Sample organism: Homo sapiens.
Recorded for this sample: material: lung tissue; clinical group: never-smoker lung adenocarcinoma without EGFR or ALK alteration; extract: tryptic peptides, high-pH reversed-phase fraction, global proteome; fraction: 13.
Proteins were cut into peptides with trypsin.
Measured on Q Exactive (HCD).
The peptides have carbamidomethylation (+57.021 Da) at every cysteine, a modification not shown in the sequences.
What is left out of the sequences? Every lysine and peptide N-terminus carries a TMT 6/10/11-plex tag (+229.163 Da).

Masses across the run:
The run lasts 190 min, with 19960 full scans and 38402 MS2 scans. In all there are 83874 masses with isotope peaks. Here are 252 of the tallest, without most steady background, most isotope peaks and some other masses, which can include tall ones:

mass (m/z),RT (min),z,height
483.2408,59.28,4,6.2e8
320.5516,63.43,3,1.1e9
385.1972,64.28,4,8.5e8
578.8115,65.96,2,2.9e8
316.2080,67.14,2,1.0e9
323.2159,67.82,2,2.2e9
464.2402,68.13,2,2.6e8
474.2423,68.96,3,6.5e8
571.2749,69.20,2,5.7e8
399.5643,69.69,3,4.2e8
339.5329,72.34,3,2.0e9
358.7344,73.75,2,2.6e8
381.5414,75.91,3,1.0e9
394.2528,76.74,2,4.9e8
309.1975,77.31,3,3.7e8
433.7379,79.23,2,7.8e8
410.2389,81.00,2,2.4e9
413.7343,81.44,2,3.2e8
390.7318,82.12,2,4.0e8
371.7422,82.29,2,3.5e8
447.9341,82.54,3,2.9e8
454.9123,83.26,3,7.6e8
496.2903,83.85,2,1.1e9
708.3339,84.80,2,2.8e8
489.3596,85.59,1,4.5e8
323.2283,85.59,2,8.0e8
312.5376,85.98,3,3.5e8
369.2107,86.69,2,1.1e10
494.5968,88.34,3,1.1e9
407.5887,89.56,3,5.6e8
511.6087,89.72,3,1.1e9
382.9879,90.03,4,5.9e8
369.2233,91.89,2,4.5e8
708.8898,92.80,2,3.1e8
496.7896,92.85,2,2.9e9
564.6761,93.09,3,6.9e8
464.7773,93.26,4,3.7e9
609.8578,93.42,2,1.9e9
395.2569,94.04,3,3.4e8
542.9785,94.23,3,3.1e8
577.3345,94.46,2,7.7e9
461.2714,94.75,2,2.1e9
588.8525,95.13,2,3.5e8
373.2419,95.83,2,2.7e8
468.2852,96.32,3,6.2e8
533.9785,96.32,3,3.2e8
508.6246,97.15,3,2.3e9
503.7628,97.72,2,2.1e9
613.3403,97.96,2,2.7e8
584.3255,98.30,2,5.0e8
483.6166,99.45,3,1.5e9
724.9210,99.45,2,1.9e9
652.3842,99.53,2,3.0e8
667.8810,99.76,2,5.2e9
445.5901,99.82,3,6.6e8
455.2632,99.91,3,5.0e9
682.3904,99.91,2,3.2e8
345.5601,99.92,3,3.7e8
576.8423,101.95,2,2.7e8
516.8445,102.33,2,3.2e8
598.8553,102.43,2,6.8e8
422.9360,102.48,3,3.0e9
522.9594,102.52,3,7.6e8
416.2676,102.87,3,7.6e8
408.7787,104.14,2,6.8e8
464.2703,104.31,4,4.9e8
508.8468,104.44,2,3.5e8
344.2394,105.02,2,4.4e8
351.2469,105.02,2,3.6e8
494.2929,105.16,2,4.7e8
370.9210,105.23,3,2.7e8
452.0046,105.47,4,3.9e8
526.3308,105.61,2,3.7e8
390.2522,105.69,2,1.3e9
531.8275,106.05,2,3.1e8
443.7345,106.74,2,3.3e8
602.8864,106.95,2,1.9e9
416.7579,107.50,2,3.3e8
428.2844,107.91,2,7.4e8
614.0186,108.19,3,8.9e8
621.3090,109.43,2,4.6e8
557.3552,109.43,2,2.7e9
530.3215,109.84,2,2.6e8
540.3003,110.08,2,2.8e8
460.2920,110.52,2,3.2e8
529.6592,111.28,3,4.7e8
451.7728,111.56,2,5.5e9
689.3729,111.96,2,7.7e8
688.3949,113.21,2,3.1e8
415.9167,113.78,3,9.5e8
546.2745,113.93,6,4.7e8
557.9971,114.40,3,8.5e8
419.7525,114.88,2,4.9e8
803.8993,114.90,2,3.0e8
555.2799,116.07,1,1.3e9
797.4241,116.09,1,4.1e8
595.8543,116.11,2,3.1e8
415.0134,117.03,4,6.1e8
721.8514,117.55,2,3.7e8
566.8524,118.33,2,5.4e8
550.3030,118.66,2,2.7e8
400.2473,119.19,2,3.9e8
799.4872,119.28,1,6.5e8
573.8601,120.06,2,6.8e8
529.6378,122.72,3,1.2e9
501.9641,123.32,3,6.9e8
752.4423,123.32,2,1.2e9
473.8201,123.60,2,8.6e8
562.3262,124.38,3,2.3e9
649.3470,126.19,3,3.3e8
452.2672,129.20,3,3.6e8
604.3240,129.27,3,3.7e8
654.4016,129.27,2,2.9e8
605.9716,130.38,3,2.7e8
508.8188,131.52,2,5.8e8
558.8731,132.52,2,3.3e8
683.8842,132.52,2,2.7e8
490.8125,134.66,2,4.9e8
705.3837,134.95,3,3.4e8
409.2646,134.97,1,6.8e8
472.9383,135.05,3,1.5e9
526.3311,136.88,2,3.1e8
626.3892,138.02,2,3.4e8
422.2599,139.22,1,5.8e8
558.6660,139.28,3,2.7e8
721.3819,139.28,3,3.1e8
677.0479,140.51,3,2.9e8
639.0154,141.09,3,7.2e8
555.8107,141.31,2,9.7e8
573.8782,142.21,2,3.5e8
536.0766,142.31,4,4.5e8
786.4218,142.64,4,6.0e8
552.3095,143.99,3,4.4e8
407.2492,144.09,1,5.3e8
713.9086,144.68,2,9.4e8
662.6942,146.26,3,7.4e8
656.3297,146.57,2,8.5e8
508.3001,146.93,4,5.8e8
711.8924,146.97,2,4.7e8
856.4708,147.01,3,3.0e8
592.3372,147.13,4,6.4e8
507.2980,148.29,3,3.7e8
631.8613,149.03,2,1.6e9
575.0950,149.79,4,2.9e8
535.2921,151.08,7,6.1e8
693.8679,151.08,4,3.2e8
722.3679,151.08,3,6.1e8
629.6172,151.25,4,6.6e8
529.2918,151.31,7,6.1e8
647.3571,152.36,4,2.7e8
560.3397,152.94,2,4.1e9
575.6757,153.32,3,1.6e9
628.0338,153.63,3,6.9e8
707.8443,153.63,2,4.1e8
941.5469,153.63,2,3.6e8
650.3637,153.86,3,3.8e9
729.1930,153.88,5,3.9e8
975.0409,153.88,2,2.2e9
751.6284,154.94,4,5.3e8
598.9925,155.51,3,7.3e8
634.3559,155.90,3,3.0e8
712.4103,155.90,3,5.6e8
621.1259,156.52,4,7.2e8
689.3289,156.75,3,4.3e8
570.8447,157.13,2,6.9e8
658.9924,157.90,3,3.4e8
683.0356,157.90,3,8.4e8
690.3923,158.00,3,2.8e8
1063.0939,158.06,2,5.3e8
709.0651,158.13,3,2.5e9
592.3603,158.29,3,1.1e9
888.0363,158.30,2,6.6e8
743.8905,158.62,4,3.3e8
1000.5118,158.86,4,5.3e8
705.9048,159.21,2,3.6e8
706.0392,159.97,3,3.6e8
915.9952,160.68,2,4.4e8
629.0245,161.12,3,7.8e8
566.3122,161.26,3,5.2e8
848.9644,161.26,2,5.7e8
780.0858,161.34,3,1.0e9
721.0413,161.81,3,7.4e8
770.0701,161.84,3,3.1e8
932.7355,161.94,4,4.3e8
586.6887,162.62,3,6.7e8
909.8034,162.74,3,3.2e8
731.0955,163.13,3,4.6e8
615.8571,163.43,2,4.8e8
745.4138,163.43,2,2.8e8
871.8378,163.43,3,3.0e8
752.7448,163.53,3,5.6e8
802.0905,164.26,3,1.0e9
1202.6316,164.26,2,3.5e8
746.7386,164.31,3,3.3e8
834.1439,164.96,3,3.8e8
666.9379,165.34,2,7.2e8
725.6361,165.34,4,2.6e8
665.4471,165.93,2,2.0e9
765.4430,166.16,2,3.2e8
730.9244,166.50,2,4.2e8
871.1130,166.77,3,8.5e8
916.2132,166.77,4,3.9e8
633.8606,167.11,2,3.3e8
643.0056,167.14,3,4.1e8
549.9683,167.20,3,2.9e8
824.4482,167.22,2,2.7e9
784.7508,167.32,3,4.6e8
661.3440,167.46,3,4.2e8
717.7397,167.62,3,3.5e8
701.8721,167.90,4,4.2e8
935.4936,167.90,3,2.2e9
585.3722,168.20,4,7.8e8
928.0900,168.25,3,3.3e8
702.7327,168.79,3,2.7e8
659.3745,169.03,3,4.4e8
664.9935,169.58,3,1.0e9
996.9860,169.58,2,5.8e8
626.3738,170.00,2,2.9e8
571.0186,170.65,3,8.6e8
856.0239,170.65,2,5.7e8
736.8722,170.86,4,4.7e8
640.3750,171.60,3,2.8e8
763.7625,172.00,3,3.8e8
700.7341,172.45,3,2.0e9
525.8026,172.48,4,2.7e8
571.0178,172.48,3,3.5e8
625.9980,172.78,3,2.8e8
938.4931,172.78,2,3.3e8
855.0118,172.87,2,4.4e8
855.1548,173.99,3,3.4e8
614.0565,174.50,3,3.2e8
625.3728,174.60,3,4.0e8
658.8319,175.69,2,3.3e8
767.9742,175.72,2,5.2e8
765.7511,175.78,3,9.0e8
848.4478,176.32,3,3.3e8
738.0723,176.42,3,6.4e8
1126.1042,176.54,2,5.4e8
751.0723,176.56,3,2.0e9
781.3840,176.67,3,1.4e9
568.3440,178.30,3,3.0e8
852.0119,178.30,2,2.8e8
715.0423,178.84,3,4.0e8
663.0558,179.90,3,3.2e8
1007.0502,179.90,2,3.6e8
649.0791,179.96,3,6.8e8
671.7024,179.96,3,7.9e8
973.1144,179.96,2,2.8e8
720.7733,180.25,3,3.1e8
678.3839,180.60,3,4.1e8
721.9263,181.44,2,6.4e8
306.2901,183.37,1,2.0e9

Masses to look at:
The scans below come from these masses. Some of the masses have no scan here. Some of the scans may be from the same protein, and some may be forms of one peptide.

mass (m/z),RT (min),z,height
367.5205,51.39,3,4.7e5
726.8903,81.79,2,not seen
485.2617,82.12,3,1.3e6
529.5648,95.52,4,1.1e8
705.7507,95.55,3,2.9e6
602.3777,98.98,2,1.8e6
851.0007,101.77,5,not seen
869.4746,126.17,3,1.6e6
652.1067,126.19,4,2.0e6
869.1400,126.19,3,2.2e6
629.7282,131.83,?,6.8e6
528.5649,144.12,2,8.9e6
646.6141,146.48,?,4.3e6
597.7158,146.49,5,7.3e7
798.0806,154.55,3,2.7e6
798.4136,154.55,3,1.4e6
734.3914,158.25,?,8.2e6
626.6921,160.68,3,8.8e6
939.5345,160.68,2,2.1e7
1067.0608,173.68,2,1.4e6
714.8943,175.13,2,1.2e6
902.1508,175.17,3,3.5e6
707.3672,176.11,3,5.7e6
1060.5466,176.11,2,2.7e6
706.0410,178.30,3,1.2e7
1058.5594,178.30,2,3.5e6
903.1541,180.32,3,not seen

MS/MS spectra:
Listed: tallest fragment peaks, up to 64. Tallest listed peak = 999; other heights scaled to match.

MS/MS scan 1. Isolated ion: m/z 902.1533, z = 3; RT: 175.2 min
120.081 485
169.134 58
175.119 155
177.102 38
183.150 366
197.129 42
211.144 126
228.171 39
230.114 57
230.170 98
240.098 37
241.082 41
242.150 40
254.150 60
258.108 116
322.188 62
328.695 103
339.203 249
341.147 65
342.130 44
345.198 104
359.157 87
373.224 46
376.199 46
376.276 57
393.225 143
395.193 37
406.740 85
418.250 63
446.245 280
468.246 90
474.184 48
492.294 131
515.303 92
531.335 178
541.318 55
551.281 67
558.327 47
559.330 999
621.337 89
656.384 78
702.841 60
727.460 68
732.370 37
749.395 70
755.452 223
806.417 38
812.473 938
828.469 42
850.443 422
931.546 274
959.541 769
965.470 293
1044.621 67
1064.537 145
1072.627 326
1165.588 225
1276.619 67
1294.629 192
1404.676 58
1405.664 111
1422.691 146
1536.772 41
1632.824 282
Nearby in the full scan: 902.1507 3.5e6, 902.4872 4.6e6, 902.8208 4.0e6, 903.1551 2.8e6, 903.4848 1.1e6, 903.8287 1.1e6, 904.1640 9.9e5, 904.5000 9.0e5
Annotated peaks: 175.119 -> y1 +R, 322.188 -> y2 +F, 393.225 -> y3 +A, 492.294 -> y4 +V, 621.337 -> y5 +E, 749.395 -> y6 +Q, 850.443 -> y7 +T, 965.470 -> y8 +D, 1064.537 -> y9 +V, 1165.588 -> y10 +T, 1294.629 -> y11 +E, 1422.691 -> y12 +Q, 1632.824 -> y14 +PI, 345.198 -> b1 +D, 446.245 -> b2 +T, 559.330 -> b3 +L, 656.384 -> b4 +P, 755.452 -> b5 +V, 812.473 -> b6 +G, 959.541 -> b7 +F, 1072.627 -> b8 +I, 376.199 -> y3-NH3, 732.370 -> y6-NH3, 1276.619 -> y11-H2O, 1404.676 -> y12-H2O, 1405.664 -> y12-NH3, 702.841 -> y12-H2O 2+, 541.318 -> b3-H2O, 418.250 -> a2, 531.335 -> a3, 727.460 -> a5, 931.546 -> a7, 169.134 -> internal PV-CO, 183.150 -> internal LP-CO, 197.129 -> internal PV, 211.144 -> internal LP, 230.114 -> internal TQ, 240.098 -> internal QE-H2O, 242.150 -> internal IQ, 254.150 -> internal PVG, 258.108 -> internal QE, 339.203 -> internal PIQ, 341.147 -> internal QET-H2O, 359.157 -> internal QET, 468.246 -> internal PIQE, 474.184 -> internal DTQE, 120.081 -> imm(F), 230.170 -> intact tag
Possible sequences:
  DTLPVGFIPIQETVDTQEVAFR (confidence 99%)

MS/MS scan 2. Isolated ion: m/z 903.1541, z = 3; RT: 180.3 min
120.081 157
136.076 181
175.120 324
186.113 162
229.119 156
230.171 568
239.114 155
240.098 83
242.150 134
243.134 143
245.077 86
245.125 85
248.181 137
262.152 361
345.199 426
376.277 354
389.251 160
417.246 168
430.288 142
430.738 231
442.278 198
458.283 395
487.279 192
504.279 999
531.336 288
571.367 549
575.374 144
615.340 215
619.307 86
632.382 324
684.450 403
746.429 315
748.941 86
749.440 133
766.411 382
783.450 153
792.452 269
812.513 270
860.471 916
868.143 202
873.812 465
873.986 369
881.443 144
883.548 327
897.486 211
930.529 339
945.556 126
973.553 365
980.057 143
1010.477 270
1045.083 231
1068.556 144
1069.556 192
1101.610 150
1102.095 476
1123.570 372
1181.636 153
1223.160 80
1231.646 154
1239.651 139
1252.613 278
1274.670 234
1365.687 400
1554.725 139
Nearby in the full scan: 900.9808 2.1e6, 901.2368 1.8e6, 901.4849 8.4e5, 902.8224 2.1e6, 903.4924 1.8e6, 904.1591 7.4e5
Annotated peaks: 262.152 -> y2 +RS, 504.279 -> y4 +LE, 619.307 -> y5 +D, 1123.570 -> y9, 1554.725 -> y13, 1068.556 -> y18 2+, 1181.636 -> y20 2+ +LL, 345.199 -> b1 +D, 458.283 -> b2 +L, 571.367 -> b3 +L, 684.450 -> b4 +L, 812.513 -> b5 +Q, 883.548 -> b6 +A, 748.941 -> b11 2+, 792.452 -> b12 2+ +S, 873.986 -> b13 2+ +Y, 930.529 -> b14 2+ +L, 980.057 -> b15 2+ +V, 1102.095 -> b17 2+ +ED, 1223.160 -> b19 2+ +LE, 245.125 -> y2-NH3, 632.382 -> b9-H2O 2+, 783.450 -> b12-H2O 2+, 430.288 -> a2, 229.119 -> internal VE, 242.150 -> internal LQ, 243.134 -> internal LE, 245.077 -> internal ED, 136.076 -> imm(Y), 230.171 -> intact tag, 749.440 -> b11 2+ isotope
Possible sequences:
  DLLLQALRESQSYLVEDLERS via the M+1 peak (confidence 99%)

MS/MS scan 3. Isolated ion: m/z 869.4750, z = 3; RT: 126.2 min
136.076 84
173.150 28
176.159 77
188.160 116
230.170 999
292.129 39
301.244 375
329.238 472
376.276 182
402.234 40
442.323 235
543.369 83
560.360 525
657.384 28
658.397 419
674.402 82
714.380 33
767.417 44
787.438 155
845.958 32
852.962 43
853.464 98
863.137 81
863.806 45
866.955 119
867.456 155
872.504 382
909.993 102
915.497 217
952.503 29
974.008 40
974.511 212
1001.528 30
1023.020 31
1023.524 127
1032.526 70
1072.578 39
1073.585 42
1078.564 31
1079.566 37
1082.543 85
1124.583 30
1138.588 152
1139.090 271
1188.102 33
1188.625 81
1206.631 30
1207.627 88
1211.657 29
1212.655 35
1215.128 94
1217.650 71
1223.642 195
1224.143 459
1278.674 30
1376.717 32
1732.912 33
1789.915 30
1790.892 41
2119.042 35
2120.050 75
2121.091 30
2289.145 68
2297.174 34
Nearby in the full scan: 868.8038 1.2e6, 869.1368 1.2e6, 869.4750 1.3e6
Annotated peaks: 376.276 -> y1 +K, 560.360 -> y3 +PS, 674.402 -> y4 +N, 872.504 -> y6 +PT, 1072.578 -> y8 +AE, 974.008 -> y15 2+, 1138.588 -> y18 2+ +LTD, 329.238 -> b1 +V, 442.323 -> b2 +L, 543.369 -> b3 +T, 658.397 -> b4 +D, 787.438 -> b5 +E, 915.497 -> b6 +Q, 1078.564 -> b7 +Y, 1376.717 -> b10 +QAV, 1732.912 -> b13 +RAE, 866.955 -> b13 2+, 1023.020 -> b16 2+ +PTN, 1211.657 -> y9-NH3, 301.244 -> a1, 863.137 -> precursor-NH3 3+, 292.129 -> internal QY, 136.076 -> imm(Y), 230.170 -> intact tag, 867.456 -> b13 2+ isotope, 974.511 -> y15 2+ isotope, 1023.524 -> b16 2+ isotope, 1073.585 -> y8 isotope, 1079.566 -> b7 isotope, 1139.090 -> y18 2+ isotope, 1212.655 -> y9-NH3 isotope
Possible sequences:
  VLTDEQYQAVRAEPTNPSK via the M+2 peak (confidence 99%)

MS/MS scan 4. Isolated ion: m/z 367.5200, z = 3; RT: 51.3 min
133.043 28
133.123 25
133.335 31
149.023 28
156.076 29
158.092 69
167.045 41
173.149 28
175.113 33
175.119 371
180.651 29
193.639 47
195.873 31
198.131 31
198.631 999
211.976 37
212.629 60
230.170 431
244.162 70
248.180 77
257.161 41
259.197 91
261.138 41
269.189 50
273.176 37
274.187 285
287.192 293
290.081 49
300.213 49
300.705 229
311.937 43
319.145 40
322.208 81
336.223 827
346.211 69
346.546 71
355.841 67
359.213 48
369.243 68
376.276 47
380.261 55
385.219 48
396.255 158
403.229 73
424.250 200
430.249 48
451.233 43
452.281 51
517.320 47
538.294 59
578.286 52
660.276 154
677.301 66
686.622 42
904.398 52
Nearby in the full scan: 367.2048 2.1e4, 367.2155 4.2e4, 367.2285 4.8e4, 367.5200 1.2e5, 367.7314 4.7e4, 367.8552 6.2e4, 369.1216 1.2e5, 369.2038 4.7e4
Annotated peaks: 175.119 -> y1 +R, 274.187 -> y2 +V, 403.229 -> y3 +E, 677.301 -> y5 +NC, 287.192 -> b1 +G, 424.250 -> b2 +H, 212.629 -> b2 2+, 538.294 -> b3 +N, 158.092 -> y1-NH3, 257.161 -> y2-NH3, 385.219 -> y3-H2O, 660.276 -> y5-NH3, 261.138 -> b3-NH3 2+, 259.197 -> a1, 396.255 -> a2, 133.043 -> imm(C(cam)), 230.170 -> intact tag
Possible sequences:
  GHNCEVR (confidence 99%)

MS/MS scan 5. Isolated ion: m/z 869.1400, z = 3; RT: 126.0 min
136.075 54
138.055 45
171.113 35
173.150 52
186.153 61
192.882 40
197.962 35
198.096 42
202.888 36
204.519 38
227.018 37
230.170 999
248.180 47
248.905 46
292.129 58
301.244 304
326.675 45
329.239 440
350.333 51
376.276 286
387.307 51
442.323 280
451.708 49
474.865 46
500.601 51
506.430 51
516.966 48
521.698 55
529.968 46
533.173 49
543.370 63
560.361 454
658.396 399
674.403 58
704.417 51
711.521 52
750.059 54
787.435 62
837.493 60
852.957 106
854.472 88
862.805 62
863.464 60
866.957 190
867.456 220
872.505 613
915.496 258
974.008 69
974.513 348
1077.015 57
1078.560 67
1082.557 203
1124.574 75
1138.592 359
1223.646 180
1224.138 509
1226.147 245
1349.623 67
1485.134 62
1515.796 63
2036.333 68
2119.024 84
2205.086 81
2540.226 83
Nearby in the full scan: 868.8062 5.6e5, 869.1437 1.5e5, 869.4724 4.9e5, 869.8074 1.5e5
Annotated peaks: 376.276 -> y1 +K, 560.361 -> y3 +PS, 674.403 -> y4 +N, 872.505 -> y6 +PT, 974.008 -> y15 2+, 1138.592 -> y18 2+ +LTD, 329.239 -> b1 +V, 442.323 -> b2 +L, 543.370 -> b3 +T, 658.396 -> b4 +D, 787.435 -> b5 +E, 915.496 -> b6 +Q, 1078.560 -> b7 +Y, 866.957 -> b13 2+, 1515.796 -> b11-NH3, 301.244 -> a1, 862.805 -> precursor-H2O 3+, 171.113 -> internal AV, 292.129 -> internal QY, 136.075 -> imm(Y), 230.170 -> intact tag, 867.456 -> b13 2+ isotope, 974.513 -> y15 2+ isotope
Possible sequences:
  VLTDEQYQAVRAEPTNPSK via the M+1 peak (confidence 99%)

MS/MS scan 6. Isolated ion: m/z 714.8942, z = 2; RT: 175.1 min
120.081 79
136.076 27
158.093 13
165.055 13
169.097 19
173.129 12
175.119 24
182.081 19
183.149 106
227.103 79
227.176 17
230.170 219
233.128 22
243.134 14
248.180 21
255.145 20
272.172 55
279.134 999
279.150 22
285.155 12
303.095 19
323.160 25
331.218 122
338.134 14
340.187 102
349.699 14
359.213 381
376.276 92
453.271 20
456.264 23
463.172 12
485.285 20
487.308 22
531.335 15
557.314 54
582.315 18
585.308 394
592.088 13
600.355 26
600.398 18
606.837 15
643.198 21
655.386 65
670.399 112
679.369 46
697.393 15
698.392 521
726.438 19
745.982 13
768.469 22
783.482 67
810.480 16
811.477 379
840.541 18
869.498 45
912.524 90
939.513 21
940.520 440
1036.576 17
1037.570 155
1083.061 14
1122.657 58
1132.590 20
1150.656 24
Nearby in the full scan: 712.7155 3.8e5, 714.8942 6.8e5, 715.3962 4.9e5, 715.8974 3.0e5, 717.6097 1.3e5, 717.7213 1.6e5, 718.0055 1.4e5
Annotated peaks: 182.081 -> y1 +Y, 279.134 -> y2 +P, 359.213 -> b1 +E, 456.264 -> b2 +P, 585.308 -> b3 +E, 698.392 -> b4 +L, 811.477 -> b5 +L, 940.520 -> b6 +E, 1037.570 -> b7 +P, 1150.656 -> b8 +I, 331.218 -> a1, 557.314 -> a3, 670.399 -> a4, 783.482 -> a5, 912.524 -> a6, 1122.657 -> a8, 227.103 -> internal PE, 227.176 -> internal LL, 243.134 -> internal EL, 340.187 -> internal PEL, 453.271 -> internal PELL, 582.315 -> internal PELLE, 679.369 -> internal PELLEP, 136.076 -> imm(Y), 230.170 -> intact tag
Possible sequences:
  EPELLEPIPY (confidence 99%)

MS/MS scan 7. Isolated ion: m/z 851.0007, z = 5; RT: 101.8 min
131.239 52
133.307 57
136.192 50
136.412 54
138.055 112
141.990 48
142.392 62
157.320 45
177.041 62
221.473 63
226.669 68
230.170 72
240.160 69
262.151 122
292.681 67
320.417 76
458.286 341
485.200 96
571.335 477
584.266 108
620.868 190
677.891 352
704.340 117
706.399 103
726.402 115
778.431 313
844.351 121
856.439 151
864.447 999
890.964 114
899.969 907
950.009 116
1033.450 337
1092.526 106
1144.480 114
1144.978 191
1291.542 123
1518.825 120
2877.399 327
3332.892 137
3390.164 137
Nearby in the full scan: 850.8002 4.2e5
Annotated peaks: 262.151 -> y2 +SR, 704.340 -> y6, 1033.450 -> y9 +EAE, 1291.542 -> y11 +EE, 458.286 -> b4 2+, 571.335 -> b6 2+ +PE, 620.868 -> b7 2+ +V, 677.891 -> b8 2+ +N, 706.399 -> b9 2+ +G, 778.431 -> b11 2+ +GS, 864.447 -> b13 2+ +GD, 899.969 -> b14 2+ +A, 1144.480 -> y10-H2O, 726.402 -> b10-NH3 2+, 890.964 -> b14-H2O 2+, 485.200 -> internal PSGNE, 584.266 -> internal PSGNEV, 230.170 -> intact tag
Possible sequences:
  AKQEPEVNGGSGDAVPSGNEVSENM(ox)EEEAENQAESR via the M+2 peak (confidence 60%)
  AKQEPEVNGGSGDAVP(ox)SGNEVSENMEEEAENQAESR via the M+2 peak (confidence 20%)
  none of these (confidence 20%)

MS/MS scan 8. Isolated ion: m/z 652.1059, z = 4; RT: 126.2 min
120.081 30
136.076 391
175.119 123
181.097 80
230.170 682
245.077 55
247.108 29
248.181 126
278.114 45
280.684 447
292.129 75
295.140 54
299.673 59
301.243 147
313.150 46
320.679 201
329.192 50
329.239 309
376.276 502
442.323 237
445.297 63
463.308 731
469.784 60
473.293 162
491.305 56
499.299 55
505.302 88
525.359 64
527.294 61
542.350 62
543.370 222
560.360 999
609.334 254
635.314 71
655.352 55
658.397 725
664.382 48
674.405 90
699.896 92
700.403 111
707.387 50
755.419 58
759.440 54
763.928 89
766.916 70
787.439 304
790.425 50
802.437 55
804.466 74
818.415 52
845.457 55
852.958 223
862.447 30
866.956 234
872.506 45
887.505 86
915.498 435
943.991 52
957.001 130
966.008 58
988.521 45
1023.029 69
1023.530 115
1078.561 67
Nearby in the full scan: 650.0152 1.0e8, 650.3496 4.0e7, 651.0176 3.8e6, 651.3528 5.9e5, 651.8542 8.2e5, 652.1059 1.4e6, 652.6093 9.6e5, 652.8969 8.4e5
Annotated peaks: 376.276 -> y1 +K, 463.308 -> y2 +S, 560.360 -> y3 +P, 280.684 -> y3 2+, 674.405 -> y4 +N, 872.506 -> y6 +PT, 664.382 -> y10 2+, 699.896 -> y11 2+ +A, 763.928 -> y12 2+ +Q, 845.457 -> y13 2+ +Y, 329.239 -> b1 +V, 442.323 -> b2 +L, 543.370 -> b3 +T, 658.397 -> b4 +D, 787.439 -> b5 +E, 915.498 -> b6 +Q, 1078.561 -> b7 +Y, 766.916 -> b11 2+, 802.437 -> b12 2+ +A, 866.956 -> b13 2+ +E, 966.008 -> b15 2+ +PT, 1023.029 -> b16 2+ +N, 445.297 -> y2-H2O, 542.350 -> y3-H2O, 329.192 -> y4-NH3 2+, 755.419 -> y12-NH3 2+, 525.359 -> b3-H2O, 957.001 -> b15-H2O 2+, 301.243 -> a1, 759.440 -> a5, 887.505 -> a6, 245.077 -> internal DE, 292.129 -> internal QY, 295.140 -> internal PTN-H2O, 313.150 -> internal PTN, 136.076 -> imm(Y), 230.170 -> intact tag, 700.403 -> y11 2+ isotope, 1023.530 -> b16 2+ isotope
Possible sequences:
  VLTDEQYQAVRAEPTNPSK via the M+1 peak (confidence 99%)

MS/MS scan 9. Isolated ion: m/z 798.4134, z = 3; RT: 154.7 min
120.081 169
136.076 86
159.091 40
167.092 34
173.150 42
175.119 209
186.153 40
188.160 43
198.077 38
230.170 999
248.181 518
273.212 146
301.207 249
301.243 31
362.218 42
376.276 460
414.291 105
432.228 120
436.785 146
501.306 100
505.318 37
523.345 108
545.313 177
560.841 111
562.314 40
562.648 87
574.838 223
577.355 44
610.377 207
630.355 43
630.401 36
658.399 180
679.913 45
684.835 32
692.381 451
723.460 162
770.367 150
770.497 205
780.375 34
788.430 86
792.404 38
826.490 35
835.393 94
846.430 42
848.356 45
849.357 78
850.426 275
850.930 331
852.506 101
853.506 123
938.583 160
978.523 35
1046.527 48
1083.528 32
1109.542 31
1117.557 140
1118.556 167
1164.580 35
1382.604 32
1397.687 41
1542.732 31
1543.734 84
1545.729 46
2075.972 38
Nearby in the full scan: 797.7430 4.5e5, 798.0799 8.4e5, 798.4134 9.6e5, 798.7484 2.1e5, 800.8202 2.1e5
Annotated peaks: 376.276 -> y1 +K, 523.345 -> y2 +F, 610.377 -> y3 +S, 723.460 -> y4 +L, 852.506 -> y5 +E, 850.426 -> y12 2+, 301.207 -> b1 +A, 414.291 -> b2 +L, 577.355 -> b3 +Y, 692.381 -> b4 +D, 770.367 -> b11 2+, 978.523 -> b6-NH3, 1164.580 -> b8-NH3, 273.212 -> a1, 120.081 -> imm(F), 136.076 -> imm(Y), 230.170 -> intact tag, 850.930 -> y12 2+ isotope, 853.506 -> y5 isotope
Possible sequences:
  ALYDFRGENEDELSFK via the M+2 peak (confidence 99%)

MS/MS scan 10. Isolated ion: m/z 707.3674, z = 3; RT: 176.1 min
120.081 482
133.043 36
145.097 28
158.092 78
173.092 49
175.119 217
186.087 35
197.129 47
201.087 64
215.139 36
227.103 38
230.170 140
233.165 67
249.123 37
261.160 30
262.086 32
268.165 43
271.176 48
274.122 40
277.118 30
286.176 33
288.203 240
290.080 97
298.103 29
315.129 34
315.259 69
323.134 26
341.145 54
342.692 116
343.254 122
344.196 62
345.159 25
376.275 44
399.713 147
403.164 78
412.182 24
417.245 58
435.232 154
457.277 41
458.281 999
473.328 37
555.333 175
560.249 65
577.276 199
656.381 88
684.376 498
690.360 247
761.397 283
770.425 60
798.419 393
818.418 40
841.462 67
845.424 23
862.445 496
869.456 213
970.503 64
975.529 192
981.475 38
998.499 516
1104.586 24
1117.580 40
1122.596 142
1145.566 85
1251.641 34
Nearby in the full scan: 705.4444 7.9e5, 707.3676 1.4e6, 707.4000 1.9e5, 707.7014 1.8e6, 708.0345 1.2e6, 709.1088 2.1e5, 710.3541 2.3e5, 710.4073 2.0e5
Annotated peaks: 175.119 -> y1 +R, 288.203 -> y2 +L, 417.245 -> y3 +E, 577.276 -> y4 +C, 690.360 -> y5 +L, 761.397 -> y6 +A, 862.445 -> y7 +T, 975.529 -> y8 +L, 1122.596 -> y9 +F, 1251.641 -> y10 +E, 343.254 -> b1 +I, 458.281 -> b2 +D, 555.333 -> b3 +P, 684.376 -> b4 +E, 798.419 -> b5 +N, 869.456 -> b6 +A, 998.499 -> b7 +E, 1145.566 -> b8 +F, 158.092 -> y1-NH3, 271.176 -> y2-NH3, 560.249 -> y4-NH3, 845.424 -> y7-NH3, 1104.586 -> y9-H2O, 981.475 -> b7-NH3, 315.259 -> a1, 656.381 -> a4, 770.425 -> a5, 841.462 -> a6, 970.503 -> a7, 145.097 -> internal TA-CO, 173.092 -> internal TA, 186.087 -> internal NA, 197.129 -> internal LT-H2O, 201.087 -> internal AE, 215.139 -> internal LT, 227.103 -> internal PE, 233.165 -> internal FL-CO, 249.123 -> internal EF-CO, 261.160 -> internal FL, 262.086 -> internal CE-CO, 268.165 -> internal LTA-H2O, 274.122 -> internal LC, 277.118 -> internal EF, 286.176 -> internal LTA, 290.080 -> internal CE, 315.129 -> internal ENA, 323.134 -> internal PEN-H2O, 341.145 -> internal PEN, 345.159 -> internal ALC, 403.164 -> internal LCE, 412.182 -> internal PENA, 120.081 -> imm(F), 133.043 -> imm(C(cam)), 230.170 -> intact tag
Possible sequences:
  IDPENAEFLTALCELR (confidence 99%)

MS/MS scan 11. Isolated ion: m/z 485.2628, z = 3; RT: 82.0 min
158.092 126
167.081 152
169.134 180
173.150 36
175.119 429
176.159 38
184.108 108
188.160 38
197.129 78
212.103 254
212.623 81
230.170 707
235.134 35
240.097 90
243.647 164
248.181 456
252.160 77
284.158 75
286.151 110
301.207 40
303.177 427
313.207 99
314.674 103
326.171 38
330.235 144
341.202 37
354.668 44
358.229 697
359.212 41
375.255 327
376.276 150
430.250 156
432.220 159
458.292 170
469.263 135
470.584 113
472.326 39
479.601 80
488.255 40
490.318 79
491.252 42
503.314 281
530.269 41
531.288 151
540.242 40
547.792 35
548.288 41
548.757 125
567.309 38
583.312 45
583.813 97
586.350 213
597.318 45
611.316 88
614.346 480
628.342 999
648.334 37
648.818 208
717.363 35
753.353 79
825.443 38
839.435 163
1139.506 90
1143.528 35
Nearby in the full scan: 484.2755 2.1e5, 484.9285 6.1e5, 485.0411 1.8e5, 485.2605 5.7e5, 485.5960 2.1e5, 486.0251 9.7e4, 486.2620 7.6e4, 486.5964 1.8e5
Annotated peaks: 175.119 -> y1 +R, 303.177 -> y2 +Q, 432.220 -> y3 +E, 531.288 -> y4 +V, 628.342 -> y5 +P, 314.674 -> y5 2+, 839.435 -> y7 +PN, 358.229 -> b1 +Q, 614.346 -> b3 +QQ, 825.443 -> b5 +PN, 158.092 -> y1-NH3, 286.151 -> y2-NH3, 611.316 -> y5-NH3, 469.263 -> b2-NH3, 597.318 -> b3-NH3, 330.235 -> a1, 458.292 -> a2, 586.350 -> a3, 169.134 -> internal PV-CO, 184.108 -> internal PN-CO, 197.129 -> internal PV, 212.103 -> internal PN, 326.171 -> internal PVE, 230.170 -> intact tag
Possible sequences:
  QQQPNPVEQR via the M+1 peak (confidence 99%)

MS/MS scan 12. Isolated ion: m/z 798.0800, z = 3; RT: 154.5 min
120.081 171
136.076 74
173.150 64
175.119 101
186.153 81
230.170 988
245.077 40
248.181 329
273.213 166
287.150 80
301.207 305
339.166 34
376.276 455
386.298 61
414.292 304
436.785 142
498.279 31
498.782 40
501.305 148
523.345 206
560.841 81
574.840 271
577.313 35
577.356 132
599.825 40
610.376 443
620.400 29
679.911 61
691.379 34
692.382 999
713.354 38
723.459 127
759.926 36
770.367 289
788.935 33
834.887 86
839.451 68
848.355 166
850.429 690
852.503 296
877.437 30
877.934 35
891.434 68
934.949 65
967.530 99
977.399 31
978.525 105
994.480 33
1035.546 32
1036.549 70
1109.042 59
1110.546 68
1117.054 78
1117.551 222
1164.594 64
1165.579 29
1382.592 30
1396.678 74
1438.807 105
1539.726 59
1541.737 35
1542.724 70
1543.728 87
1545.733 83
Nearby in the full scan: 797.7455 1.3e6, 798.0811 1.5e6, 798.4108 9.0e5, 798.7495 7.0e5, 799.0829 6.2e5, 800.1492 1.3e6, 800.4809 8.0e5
Annotated peaks: 376.276 -> y1 +K, 523.345 -> y2 +F, 610.376 -> y3 +S, 723.459 -> y4 +L, 852.503 -> y5 +E, 967.530 -> y6 +D, 1396.678 -> y10, 850.429 -> y12 2+ +FR, 301.207 -> b1 +A, 414.292 -> b2 +L, 577.356 -> b3 +Y, 692.382 -> b4 +D, 839.451 -> b5 +F, 498.279 -> b6 2+ +R, 1539.726 -> b11, 770.367 -> b11 2+, 834.887 -> b12 2+ +E, 891.434 -> b13 2+ +L, 934.949 -> b14 2+ +S, 978.525 -> b6-NH3, 1035.546 -> b7-NH3, 1164.594 -> b8-NH3, 273.213 -> a1, 386.298 -> a2, 245.077 -> internal ED, 120.081 -> imm(F), 136.076 -> imm(Y), 230.170 -> intact tag, 498.782 -> b6 2+ isotope, 1036.549 -> b7-NH3 isotope
Possible sequences:
  ALYDFRGENEDELSFK via the M+1 peak (confidence 99%)

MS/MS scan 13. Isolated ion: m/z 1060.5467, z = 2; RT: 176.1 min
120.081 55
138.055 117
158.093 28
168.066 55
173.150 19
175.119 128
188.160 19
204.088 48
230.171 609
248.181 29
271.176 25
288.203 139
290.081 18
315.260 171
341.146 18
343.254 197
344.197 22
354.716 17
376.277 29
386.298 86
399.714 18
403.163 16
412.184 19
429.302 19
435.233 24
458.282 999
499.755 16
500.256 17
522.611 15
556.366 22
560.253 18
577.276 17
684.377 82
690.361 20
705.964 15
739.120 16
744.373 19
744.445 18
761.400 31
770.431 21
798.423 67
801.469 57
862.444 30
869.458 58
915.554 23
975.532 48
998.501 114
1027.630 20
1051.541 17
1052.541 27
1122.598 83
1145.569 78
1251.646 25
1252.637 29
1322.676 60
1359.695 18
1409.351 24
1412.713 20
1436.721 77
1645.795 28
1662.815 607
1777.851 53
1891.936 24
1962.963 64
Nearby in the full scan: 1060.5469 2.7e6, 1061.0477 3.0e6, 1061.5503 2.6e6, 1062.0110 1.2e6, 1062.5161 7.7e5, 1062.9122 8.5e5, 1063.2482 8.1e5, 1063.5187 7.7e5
Same neutral mass as scan 10, in a different charge state and at about the same time. The peaks in common include that scan's y2, y4, y5, y6, y7, y8, y9 and y10.
Annotated peaks: 175.119 -> y1 +R, 288.203 -> y2 +L, 577.276 -> y4 +CE, 690.361 -> y5 +L, 761.400 -> y6 +A, 862.444 -> y7 +T, 975.532 -> y8 +L, 1122.598 -> y9 +F, 1251.646 -> y10 +E, 1322.676 -> y11 +A, 1436.721 -> y12 +N, 1662.815 -> y14 +PE, 1777.851 -> y15 +D, 343.254 -> b1 +I, 458.282 -> b2 +D, 684.377 -> b4 +PE, 798.423 -> b5 +N, 869.458 -> b6 +A, 998.501 -> b7 +E, 1145.569 -> b8 +F, 1359.695 -> b10 +LT, 158.093 -> y1-NH3, 271.176 -> y2-NH3, 560.253 -> y4-NH3, 744.373 -> y6-NH3, 1645.795 -> y14-NH3, 315.260 -> a1, 1051.541 -> precursor-H2O 2+, 290.081 -> internal CE, 341.146 -> internal PEN, 403.163 -> internal LCE, 412.184 -> internal PENA, 120.081 -> imm(F), 230.171 -> intact tag
Possible sequences:
  IDPENAEFLTALCELR (confidence 99%)

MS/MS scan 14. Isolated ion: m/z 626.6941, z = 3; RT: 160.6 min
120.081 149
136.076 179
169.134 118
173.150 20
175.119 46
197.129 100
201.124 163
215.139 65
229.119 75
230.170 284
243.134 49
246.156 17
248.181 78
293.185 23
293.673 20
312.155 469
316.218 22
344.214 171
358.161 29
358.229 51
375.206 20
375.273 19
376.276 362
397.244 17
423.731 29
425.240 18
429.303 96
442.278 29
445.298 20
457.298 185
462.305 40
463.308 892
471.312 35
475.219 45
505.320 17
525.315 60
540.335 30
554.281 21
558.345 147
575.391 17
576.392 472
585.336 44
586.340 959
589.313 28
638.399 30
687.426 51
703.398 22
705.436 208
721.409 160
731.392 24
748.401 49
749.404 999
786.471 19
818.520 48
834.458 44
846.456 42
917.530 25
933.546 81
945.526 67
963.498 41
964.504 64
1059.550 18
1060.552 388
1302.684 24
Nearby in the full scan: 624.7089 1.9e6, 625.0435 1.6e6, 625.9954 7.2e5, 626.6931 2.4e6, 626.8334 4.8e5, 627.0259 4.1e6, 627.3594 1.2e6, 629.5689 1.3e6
Annotated peaks: 376.276 -> y1 +K, 463.308 -> y2 +S, 576.392 -> y3 +I, 705.436 -> y4 +E, 818.520 -> y5 +L, 933.546 -> y6 +D, 344.214 -> b1 +N, 457.298 -> b2 +I, 586.340 -> b3 +E, 749.404 -> b4 +Y, 846.456 -> b5 +P, 945.526 -> b6 +V, 1060.552 -> b7 +D, 1302.684 -> b9 +LE, 445.298 -> y2-H2O, 687.426 -> y4-H2O, 731.392 -> b4-H2O, 316.218 -> a1, 429.303 -> a2, 558.345 -> a3, 721.409 -> a4, 917.530 -> a6, 169.134 -> internal PV-CO, 197.129 -> internal PV, 201.124 -> internal IS, 215.139 -> internal IE-CO, 229.119 -> internal DL, 243.134 -> internal IE, 312.155 -> internal PVD, 358.161 -> internal DLE, 425.240 -> internal PVDL, 475.219 -> internal YPVD, 554.281 -> internal PVDLE, 136.076 -> imm(Y), 230.170 -> intact tag
Possible sequences:
  NIEYPVDLEISK (confidence 99%)

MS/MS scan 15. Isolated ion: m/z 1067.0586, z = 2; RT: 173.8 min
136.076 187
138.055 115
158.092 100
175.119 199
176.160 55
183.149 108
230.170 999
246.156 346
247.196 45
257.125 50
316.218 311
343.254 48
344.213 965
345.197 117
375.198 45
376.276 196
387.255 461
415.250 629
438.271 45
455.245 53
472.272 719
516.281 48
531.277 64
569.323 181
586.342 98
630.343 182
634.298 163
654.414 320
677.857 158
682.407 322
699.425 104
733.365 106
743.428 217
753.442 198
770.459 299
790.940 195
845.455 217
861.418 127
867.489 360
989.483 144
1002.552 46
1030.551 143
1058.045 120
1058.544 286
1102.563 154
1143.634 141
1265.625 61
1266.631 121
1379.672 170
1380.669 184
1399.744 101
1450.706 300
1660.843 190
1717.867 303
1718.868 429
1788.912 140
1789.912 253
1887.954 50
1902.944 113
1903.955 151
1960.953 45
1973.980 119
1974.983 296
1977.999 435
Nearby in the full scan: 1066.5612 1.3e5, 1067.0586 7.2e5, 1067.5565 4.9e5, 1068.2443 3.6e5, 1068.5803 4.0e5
Annotated peaks: 175.119 -> y1 +R, 246.156 -> y2 +A, 375.198 -> y3 +E, 634.298 -> y5 +MQ, 733.365 -> y6 +V, 861.418 -> y7 +Q, 989.483 -> y8 +Q, 1102.563 -> y9 +L, 1265.625 -> y10 +Y, 1379.672 -> y11 +N, 1450.706 -> y12 +A, 1660.843 -> y14 +PI, 1717.867 -> y15 +G, 1788.912 -> y16 +A, 344.213 -> b1 +N, 415.250 -> b2 +A, 472.272 -> b3 +G, 569.323 -> b4 +P, 682.407 -> b5 +I, 753.442 -> b6 +A, 867.489 -> b7 +N, 1030.551 -> b8 +Y, 1143.634 -> b9 +L, 1399.744 -> b11 +QQ, 158.092 -> y1-NH3, 455.245 -> b3-NH3, 316.218 -> a1, 387.255 -> a2, 654.414 -> a5, 1002.552 -> a8, 1058.045 -> precursor-NH3 2+, 257.125 -> internal QQ, 136.076 -> imm(Y), 230.170 -> intact tag, 1058.544 -> precursor-NH3 2+ isotope, 1266.631 -> y10 isotope, 1380.669 -> y11 isotope, 1718.868 -> y15 isotope, 1789.912 -> y16 isotope
Possible sequences:
  NAGPIANYLQQVMQEAR via the M+1 peak (confidence 99%)

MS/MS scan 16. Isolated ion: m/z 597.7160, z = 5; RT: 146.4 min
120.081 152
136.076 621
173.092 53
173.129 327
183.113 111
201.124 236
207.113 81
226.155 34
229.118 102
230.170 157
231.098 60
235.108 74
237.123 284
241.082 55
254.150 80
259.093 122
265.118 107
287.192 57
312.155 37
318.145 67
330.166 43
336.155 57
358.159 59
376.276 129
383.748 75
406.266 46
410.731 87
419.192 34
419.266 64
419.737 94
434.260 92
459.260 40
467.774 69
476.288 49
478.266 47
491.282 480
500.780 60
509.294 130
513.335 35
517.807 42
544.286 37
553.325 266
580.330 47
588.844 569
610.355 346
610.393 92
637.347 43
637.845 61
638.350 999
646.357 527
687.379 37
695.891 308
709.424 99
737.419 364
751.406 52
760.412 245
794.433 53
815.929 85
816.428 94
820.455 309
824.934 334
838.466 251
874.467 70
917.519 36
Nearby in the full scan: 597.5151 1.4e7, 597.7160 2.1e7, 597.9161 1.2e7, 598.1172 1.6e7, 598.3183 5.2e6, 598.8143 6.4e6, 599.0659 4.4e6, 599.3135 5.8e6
Annotated peaks: 376.276 -> y1 +K, 513.335 -> y2 +H, 610.393 -> y3 +P, 383.748 -> y4 2+ +R, 419.266 -> y5 2+ +A, 476.288 -> y6 2+ +N, 287.192 -> b1 +G, 434.260 -> b2 +F, 491.282 -> b3 +G, 638.350 -> b4 +F, 737.419 -> b5 +V, 838.466 -> b6 +T, 467.774 -> y6-NH3 2+, 820.455 -> b6-H2O, 406.266 -> a2, 610.355 -> a4, 709.424 -> a5, 312.155 -> internal TVE-H2O, 318.145 -> internal TYA-H2O, 330.166 -> internal TVE, 336.155 -> internal TYA, 358.159 -> internal VEE, 120.081 -> imm(F), 136.076 -> imm(Y), 230.170 -> intact tag
Possible sequences:
  GFGFVTYATVEEVDAAM(ox)NARPHK (confidence 90%)

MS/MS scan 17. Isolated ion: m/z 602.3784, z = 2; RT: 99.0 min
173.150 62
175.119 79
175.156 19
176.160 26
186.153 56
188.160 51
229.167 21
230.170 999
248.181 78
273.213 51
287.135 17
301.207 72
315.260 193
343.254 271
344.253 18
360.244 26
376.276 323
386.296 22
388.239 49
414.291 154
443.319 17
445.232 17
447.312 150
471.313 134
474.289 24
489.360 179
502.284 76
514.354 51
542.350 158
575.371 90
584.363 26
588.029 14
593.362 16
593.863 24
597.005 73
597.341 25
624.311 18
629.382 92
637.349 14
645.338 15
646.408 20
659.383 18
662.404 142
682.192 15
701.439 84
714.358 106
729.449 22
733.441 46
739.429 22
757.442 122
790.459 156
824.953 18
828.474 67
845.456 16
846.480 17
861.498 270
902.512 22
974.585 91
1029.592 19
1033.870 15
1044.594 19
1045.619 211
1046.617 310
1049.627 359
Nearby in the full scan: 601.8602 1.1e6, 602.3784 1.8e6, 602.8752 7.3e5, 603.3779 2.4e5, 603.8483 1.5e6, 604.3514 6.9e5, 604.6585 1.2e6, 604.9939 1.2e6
Annotated peaks: 376.276 -> y1 +K, 447.312 -> y2 +A, 575.371 -> y3 +Q, 662.404 -> y4 +S, 733.441 -> y5 +A, 790.459 -> y6 +G, 861.498 -> y7 +A, 343.254 -> b1 +L, 414.291 -> b2 +A, 471.313 -> b3 +G, 542.350 -> b4 +A, 629.382 -> b5 +S, 757.442 -> b6 +Q, 828.474 -> b7 +A, 739.429 -> b6-H2O, 315.260 -> a1, 386.296 -> a2, 443.319 -> a3, 514.354 -> a4, 729.449 -> a6, 593.863 -> precursor-NH3 2+, 287.135 -> internal ASQ, 230.170 -> intact tag
Possible sequences:
  LAGASQAK (confidence 99%)
Looks chimeric with: ASNPDLK (2+), giving 388.239 -> b2, 489.360 -> y2, 502.284 -> b3, 701.439 -> y4, 714.358 -> b5, 902.512 -> y6

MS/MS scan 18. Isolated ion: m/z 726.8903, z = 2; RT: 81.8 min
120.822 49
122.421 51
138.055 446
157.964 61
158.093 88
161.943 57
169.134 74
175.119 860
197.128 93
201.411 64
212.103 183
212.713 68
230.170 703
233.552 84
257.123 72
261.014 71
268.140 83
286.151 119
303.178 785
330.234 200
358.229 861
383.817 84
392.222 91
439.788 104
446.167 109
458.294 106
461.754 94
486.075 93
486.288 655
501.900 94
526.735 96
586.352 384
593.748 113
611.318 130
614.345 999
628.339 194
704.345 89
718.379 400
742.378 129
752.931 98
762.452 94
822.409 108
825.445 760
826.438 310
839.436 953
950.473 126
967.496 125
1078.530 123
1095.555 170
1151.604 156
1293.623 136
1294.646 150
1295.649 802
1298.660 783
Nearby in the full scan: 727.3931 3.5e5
Annotated peaks: 175.119 -> y1 +R, 303.178 -> y2 +Q, 628.339 -> y5 +PVE, 742.378 -> y6 +N, 839.436 -> y7 +P, 967.496 -> y8 +Q, 1095.555 -> y9 +Q, 358.229 -> b1 +Q, 486.288 -> b2 +Q, 614.345 -> b3 +Q, 825.445 -> b5 +PN, 158.093 -> y1-NH3, 286.151 -> y2-NH3, 611.318 -> y5-NH3, 822.409 -> y7-NH3, 950.473 -> y8-NH3, 1078.530 -> y9-NH3, 330.234 -> a1, 458.294 -> a2, 586.352 -> a3, 718.379 -> precursor-NH3 2+, 169.134 -> internal PV-CO, 197.128 -> internal PV, 212.103 -> internal PN, 257.123 -> internal QQ, 230.170 -> intact tag
Possible sequences:
  QQQPNPVEQR (confidence 99%)

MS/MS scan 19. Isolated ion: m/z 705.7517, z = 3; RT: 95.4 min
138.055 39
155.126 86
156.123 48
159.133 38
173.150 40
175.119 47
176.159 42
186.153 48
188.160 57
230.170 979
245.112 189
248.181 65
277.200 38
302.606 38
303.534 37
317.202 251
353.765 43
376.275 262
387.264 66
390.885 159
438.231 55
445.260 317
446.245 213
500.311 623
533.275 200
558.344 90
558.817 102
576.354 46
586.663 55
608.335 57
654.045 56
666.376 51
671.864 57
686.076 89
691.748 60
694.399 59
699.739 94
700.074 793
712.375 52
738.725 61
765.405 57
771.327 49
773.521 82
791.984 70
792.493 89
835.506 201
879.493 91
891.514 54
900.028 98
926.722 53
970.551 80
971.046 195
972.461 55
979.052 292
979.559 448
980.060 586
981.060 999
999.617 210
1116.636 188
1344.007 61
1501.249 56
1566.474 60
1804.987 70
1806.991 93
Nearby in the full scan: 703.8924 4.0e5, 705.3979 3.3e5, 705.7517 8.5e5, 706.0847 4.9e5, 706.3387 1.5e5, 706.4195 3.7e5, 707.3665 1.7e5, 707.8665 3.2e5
Annotated peaks: 376.275 -> y1 +K, 773.521 -> y4 +QLR, 387.264 -> y4 2+, 999.617 -> y6 +PE, 500.311 -> y6 2+, 791.984 -> y9 2+ +PKE, 835.506 -> y10 2+ +S, 900.028 -> y11 2+ +E, 317.202 -> b1 +S, 446.245 -> b2 +E, 533.275 -> b3 +S, 1116.636 -> b6 +PKE, 558.817 -> b6 2+, 671.864 -> b8 2+ +PE, 891.514 -> y11-NH3 2+, 970.551 -> b5-NH3, 699.739 -> precursor-H2O 3+, 700.074 -> precursor-NH3 3+, 230.170 -> intact tag
Possible sequences:
  SESPKEPEQLRK (confidence 99%)

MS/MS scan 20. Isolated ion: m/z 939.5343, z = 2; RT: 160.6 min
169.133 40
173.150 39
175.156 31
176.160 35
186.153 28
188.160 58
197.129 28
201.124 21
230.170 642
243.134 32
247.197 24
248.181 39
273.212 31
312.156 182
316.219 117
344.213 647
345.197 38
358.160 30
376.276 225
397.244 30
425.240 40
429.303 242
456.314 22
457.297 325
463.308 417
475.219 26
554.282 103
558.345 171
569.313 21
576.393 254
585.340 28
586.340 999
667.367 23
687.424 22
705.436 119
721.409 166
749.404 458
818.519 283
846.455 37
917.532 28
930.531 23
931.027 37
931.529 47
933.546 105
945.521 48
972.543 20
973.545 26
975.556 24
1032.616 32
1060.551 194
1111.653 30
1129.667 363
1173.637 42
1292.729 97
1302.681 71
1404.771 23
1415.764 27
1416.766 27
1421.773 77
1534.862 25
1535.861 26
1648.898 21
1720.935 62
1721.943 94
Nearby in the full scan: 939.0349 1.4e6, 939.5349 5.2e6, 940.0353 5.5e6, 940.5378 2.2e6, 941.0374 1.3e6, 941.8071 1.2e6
Same neutral mass as scan 14, in a different charge state and at about the same time. Recurring here: scan 14's b7, b9, y1, y2, y3, y4, y5 and y6.
Annotated peaks: 376.276 -> y1 +K, 463.308 -> y2 +S, 576.393 -> y3 +I, 705.436 -> y4 +E, 818.519 -> y5 +L, 933.546 -> y6 +D, 1032.616 -> y7 +V, 1129.667 -> y8 +P, 1292.729 -> y9 +Y, 1421.773 -> y10 +E, 1534.862 -> y11 +I, 344.213 -> b1 +N, 457.297 -> b2 +I, 586.340 -> b3 +E, 749.404 -> b4 +Y, 846.455 -> b5 +P, 945.521 -> b6 +V, 1060.551 -> b7 +D, 1173.637 -> b8 +L, 1302.681 -> b9 +E, 1415.764 -> b10 +I, 687.424 -> y4-H2O, 1111.653 -> y8-H2O, 569.313 -> b3-NH3, 316.219 -> a1, 429.303 -> a2, 558.345 -> a3, 721.409 -> a4, 917.532 -> a6, 930.531 -> precursor-H2O 2+, 931.027 -> precursor-NH3 2+, 169.133 -> internal PV-CO, 197.129 -> internal PV, 201.124 -> internal IS, 243.134 -> internal IE, 312.156 -> internal PVD, 358.160 -> internal DLE, 425.240 -> internal PVDL, 475.219 -> internal YPVD, 554.282 -> internal PVDLE, 667.367 -> internal PVDLEI, 230.170 -> intact tag, 931.529 -> precursor-NH3 2+ isotope, 1416.766 -> b10 isotope, 1535.861 -> y11 isotope
Possible sequences:
  NIEYPVDLEISK (confidence 99%)

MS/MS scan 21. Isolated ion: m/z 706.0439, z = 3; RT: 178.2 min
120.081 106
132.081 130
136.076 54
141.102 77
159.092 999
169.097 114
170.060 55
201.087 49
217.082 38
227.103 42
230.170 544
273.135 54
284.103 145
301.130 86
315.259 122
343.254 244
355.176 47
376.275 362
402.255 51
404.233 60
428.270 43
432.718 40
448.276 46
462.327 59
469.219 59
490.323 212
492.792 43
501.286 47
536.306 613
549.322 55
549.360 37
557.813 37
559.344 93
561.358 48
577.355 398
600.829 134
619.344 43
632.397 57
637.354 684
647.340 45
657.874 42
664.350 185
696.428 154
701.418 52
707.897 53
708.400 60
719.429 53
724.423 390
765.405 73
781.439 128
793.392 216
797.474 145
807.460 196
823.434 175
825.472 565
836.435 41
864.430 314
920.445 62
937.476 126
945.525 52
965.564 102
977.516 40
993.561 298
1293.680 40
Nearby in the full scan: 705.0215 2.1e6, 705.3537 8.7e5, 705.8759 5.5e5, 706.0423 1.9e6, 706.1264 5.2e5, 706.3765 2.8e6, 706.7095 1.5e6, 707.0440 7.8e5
Annotated peaks: 376.275 -> y1 +K, 536.306 -> y2 +C, 637.354 -> y3 +T, 823.434 -> y4 +W, 937.476 -> y5 +N, 343.254 -> b1 +L, 490.323 -> b2 +F, 577.355 -> b3 +S, 724.423 -> b4 +F, 825.472 -> b5 +T, 993.561 -> b7 +PA, 1293.680 -> b9 +WN, 619.344 -> y3-H2O, 920.445 -> y5-NH3, 559.344 -> b3-H2O, 807.460 -> b5-H2O, 315.259 -> a1, 462.327 -> a2, 549.360 -> a3, 696.428 -> a4, 797.474 -> a5, 965.564 -> a7, 141.102 -> internal PA-CO, 169.097 -> internal PA, 273.135 -> internal WN-CO, 301.130 -> internal WN, 355.176 -> internal PAW, 469.219 -> internal PAWN, 120.081 -> imm(F), 159.092 -> imm(W), 230.170 -> intact tag
Possible sequences:
  LFSFTPAWNWTCK (confidence 99%)

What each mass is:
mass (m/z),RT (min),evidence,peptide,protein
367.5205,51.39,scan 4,GHNCEVR,HNRNPA1 (or a close relative)
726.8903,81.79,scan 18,QQQPNPVEQR,MTM1
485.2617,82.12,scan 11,QQQPNPVEQR via the M+1 peak,MTM1
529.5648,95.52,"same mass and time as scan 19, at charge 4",SESPKEPEQLRK,HNRNPA1 (or a close relative)
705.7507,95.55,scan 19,SESPKEPEQLRK,HNRNPA1 (or a close relative)
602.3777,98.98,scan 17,LAGASQAK,SH3D19
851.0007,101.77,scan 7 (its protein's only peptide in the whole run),AKQEPEVNGGSGDAVPSGNEVSENM(ox)EEEAENQAESR via the M+2 peak (site uncertain),NASP (rests on one peptide)
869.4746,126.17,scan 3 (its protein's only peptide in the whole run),VLTDEQYQAVRAEPTNPSK via the M+2 peak,PYCARD (rests on one peptide)
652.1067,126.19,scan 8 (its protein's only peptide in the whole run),VLTDEQYQAVRAEPTNPSK via the M+1 peak,PYCARD (rests on one peptide)
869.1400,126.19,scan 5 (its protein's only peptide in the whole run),VLTDEQYQAVRAEPTNPSK via the M+1 peak,PYCARD (rests on one peptide)
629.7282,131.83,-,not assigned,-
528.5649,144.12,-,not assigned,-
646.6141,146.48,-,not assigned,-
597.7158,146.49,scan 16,GFGFVTYATVEEVDAAM(ox)NARPHK,HNRNPA1 (or a close relative)
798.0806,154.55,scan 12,ALYDFRGENEDELSFK via the M+1 peak,SH3D19
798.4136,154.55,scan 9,ALYDFRGENEDELSFK via the M+2 peak,SH3D19
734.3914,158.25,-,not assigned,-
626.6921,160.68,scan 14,NIEYPVDLEISK,USP10
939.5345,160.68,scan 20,NIEYPVDLEISK,USP10
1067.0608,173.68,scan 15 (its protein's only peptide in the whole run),NAGPIANYLQQVMQEAR via the M+1 peak,SLFN5 (rests on one peptide)
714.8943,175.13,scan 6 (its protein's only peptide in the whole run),EPELLEPIPY,RPL21 (rests on one peptide)
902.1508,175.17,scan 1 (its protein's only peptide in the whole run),DTLPVGFIPIQETVDTQEVAFR,MVB12B (rests on one peptide)
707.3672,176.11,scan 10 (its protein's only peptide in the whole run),IDPENAEFLTALCELR,IFIT5 (rests on one peptide)
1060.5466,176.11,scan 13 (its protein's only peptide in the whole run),IDPENAEFLTALCELR,IFIT5 (rests on one peptide)
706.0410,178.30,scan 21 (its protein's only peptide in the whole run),LFSFTPAWNWTCK,PYCARD (rests on one peptide)
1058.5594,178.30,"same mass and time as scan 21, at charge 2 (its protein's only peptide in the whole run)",LFSFTPAWNWTCK,PYCARD (rests on one peptide)
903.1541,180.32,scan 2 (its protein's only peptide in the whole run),DLLLQALRESQSYLVEDLERS via the M+1 peak,PYCARD (rests on one peptide)

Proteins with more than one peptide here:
- Scans 2, 3, 5, 8 and 21: 3 peptides of Apoptosis-associated speck-like protein containing a CARD (PYCARD, Q9ULZ3). These scans cover residues 140-158 and 162-195 of its 195 residues.
- Scans 4, 16 and 19: 3 peptides of Heterogeneous nuclear ribonucleoprotein A1 (HNRNPA1, P09651). These scans cover residues 4-15, 56-78 and 172-178 of its 372 residues. Each could also come from a close relative.
- Scans 9, 12 and 17: 2 peptides of SH3 domain-containing protein 19 (SH3D19, Q5HYK7). These scans cover residues 170-177 and 737-752 of its 790 residues.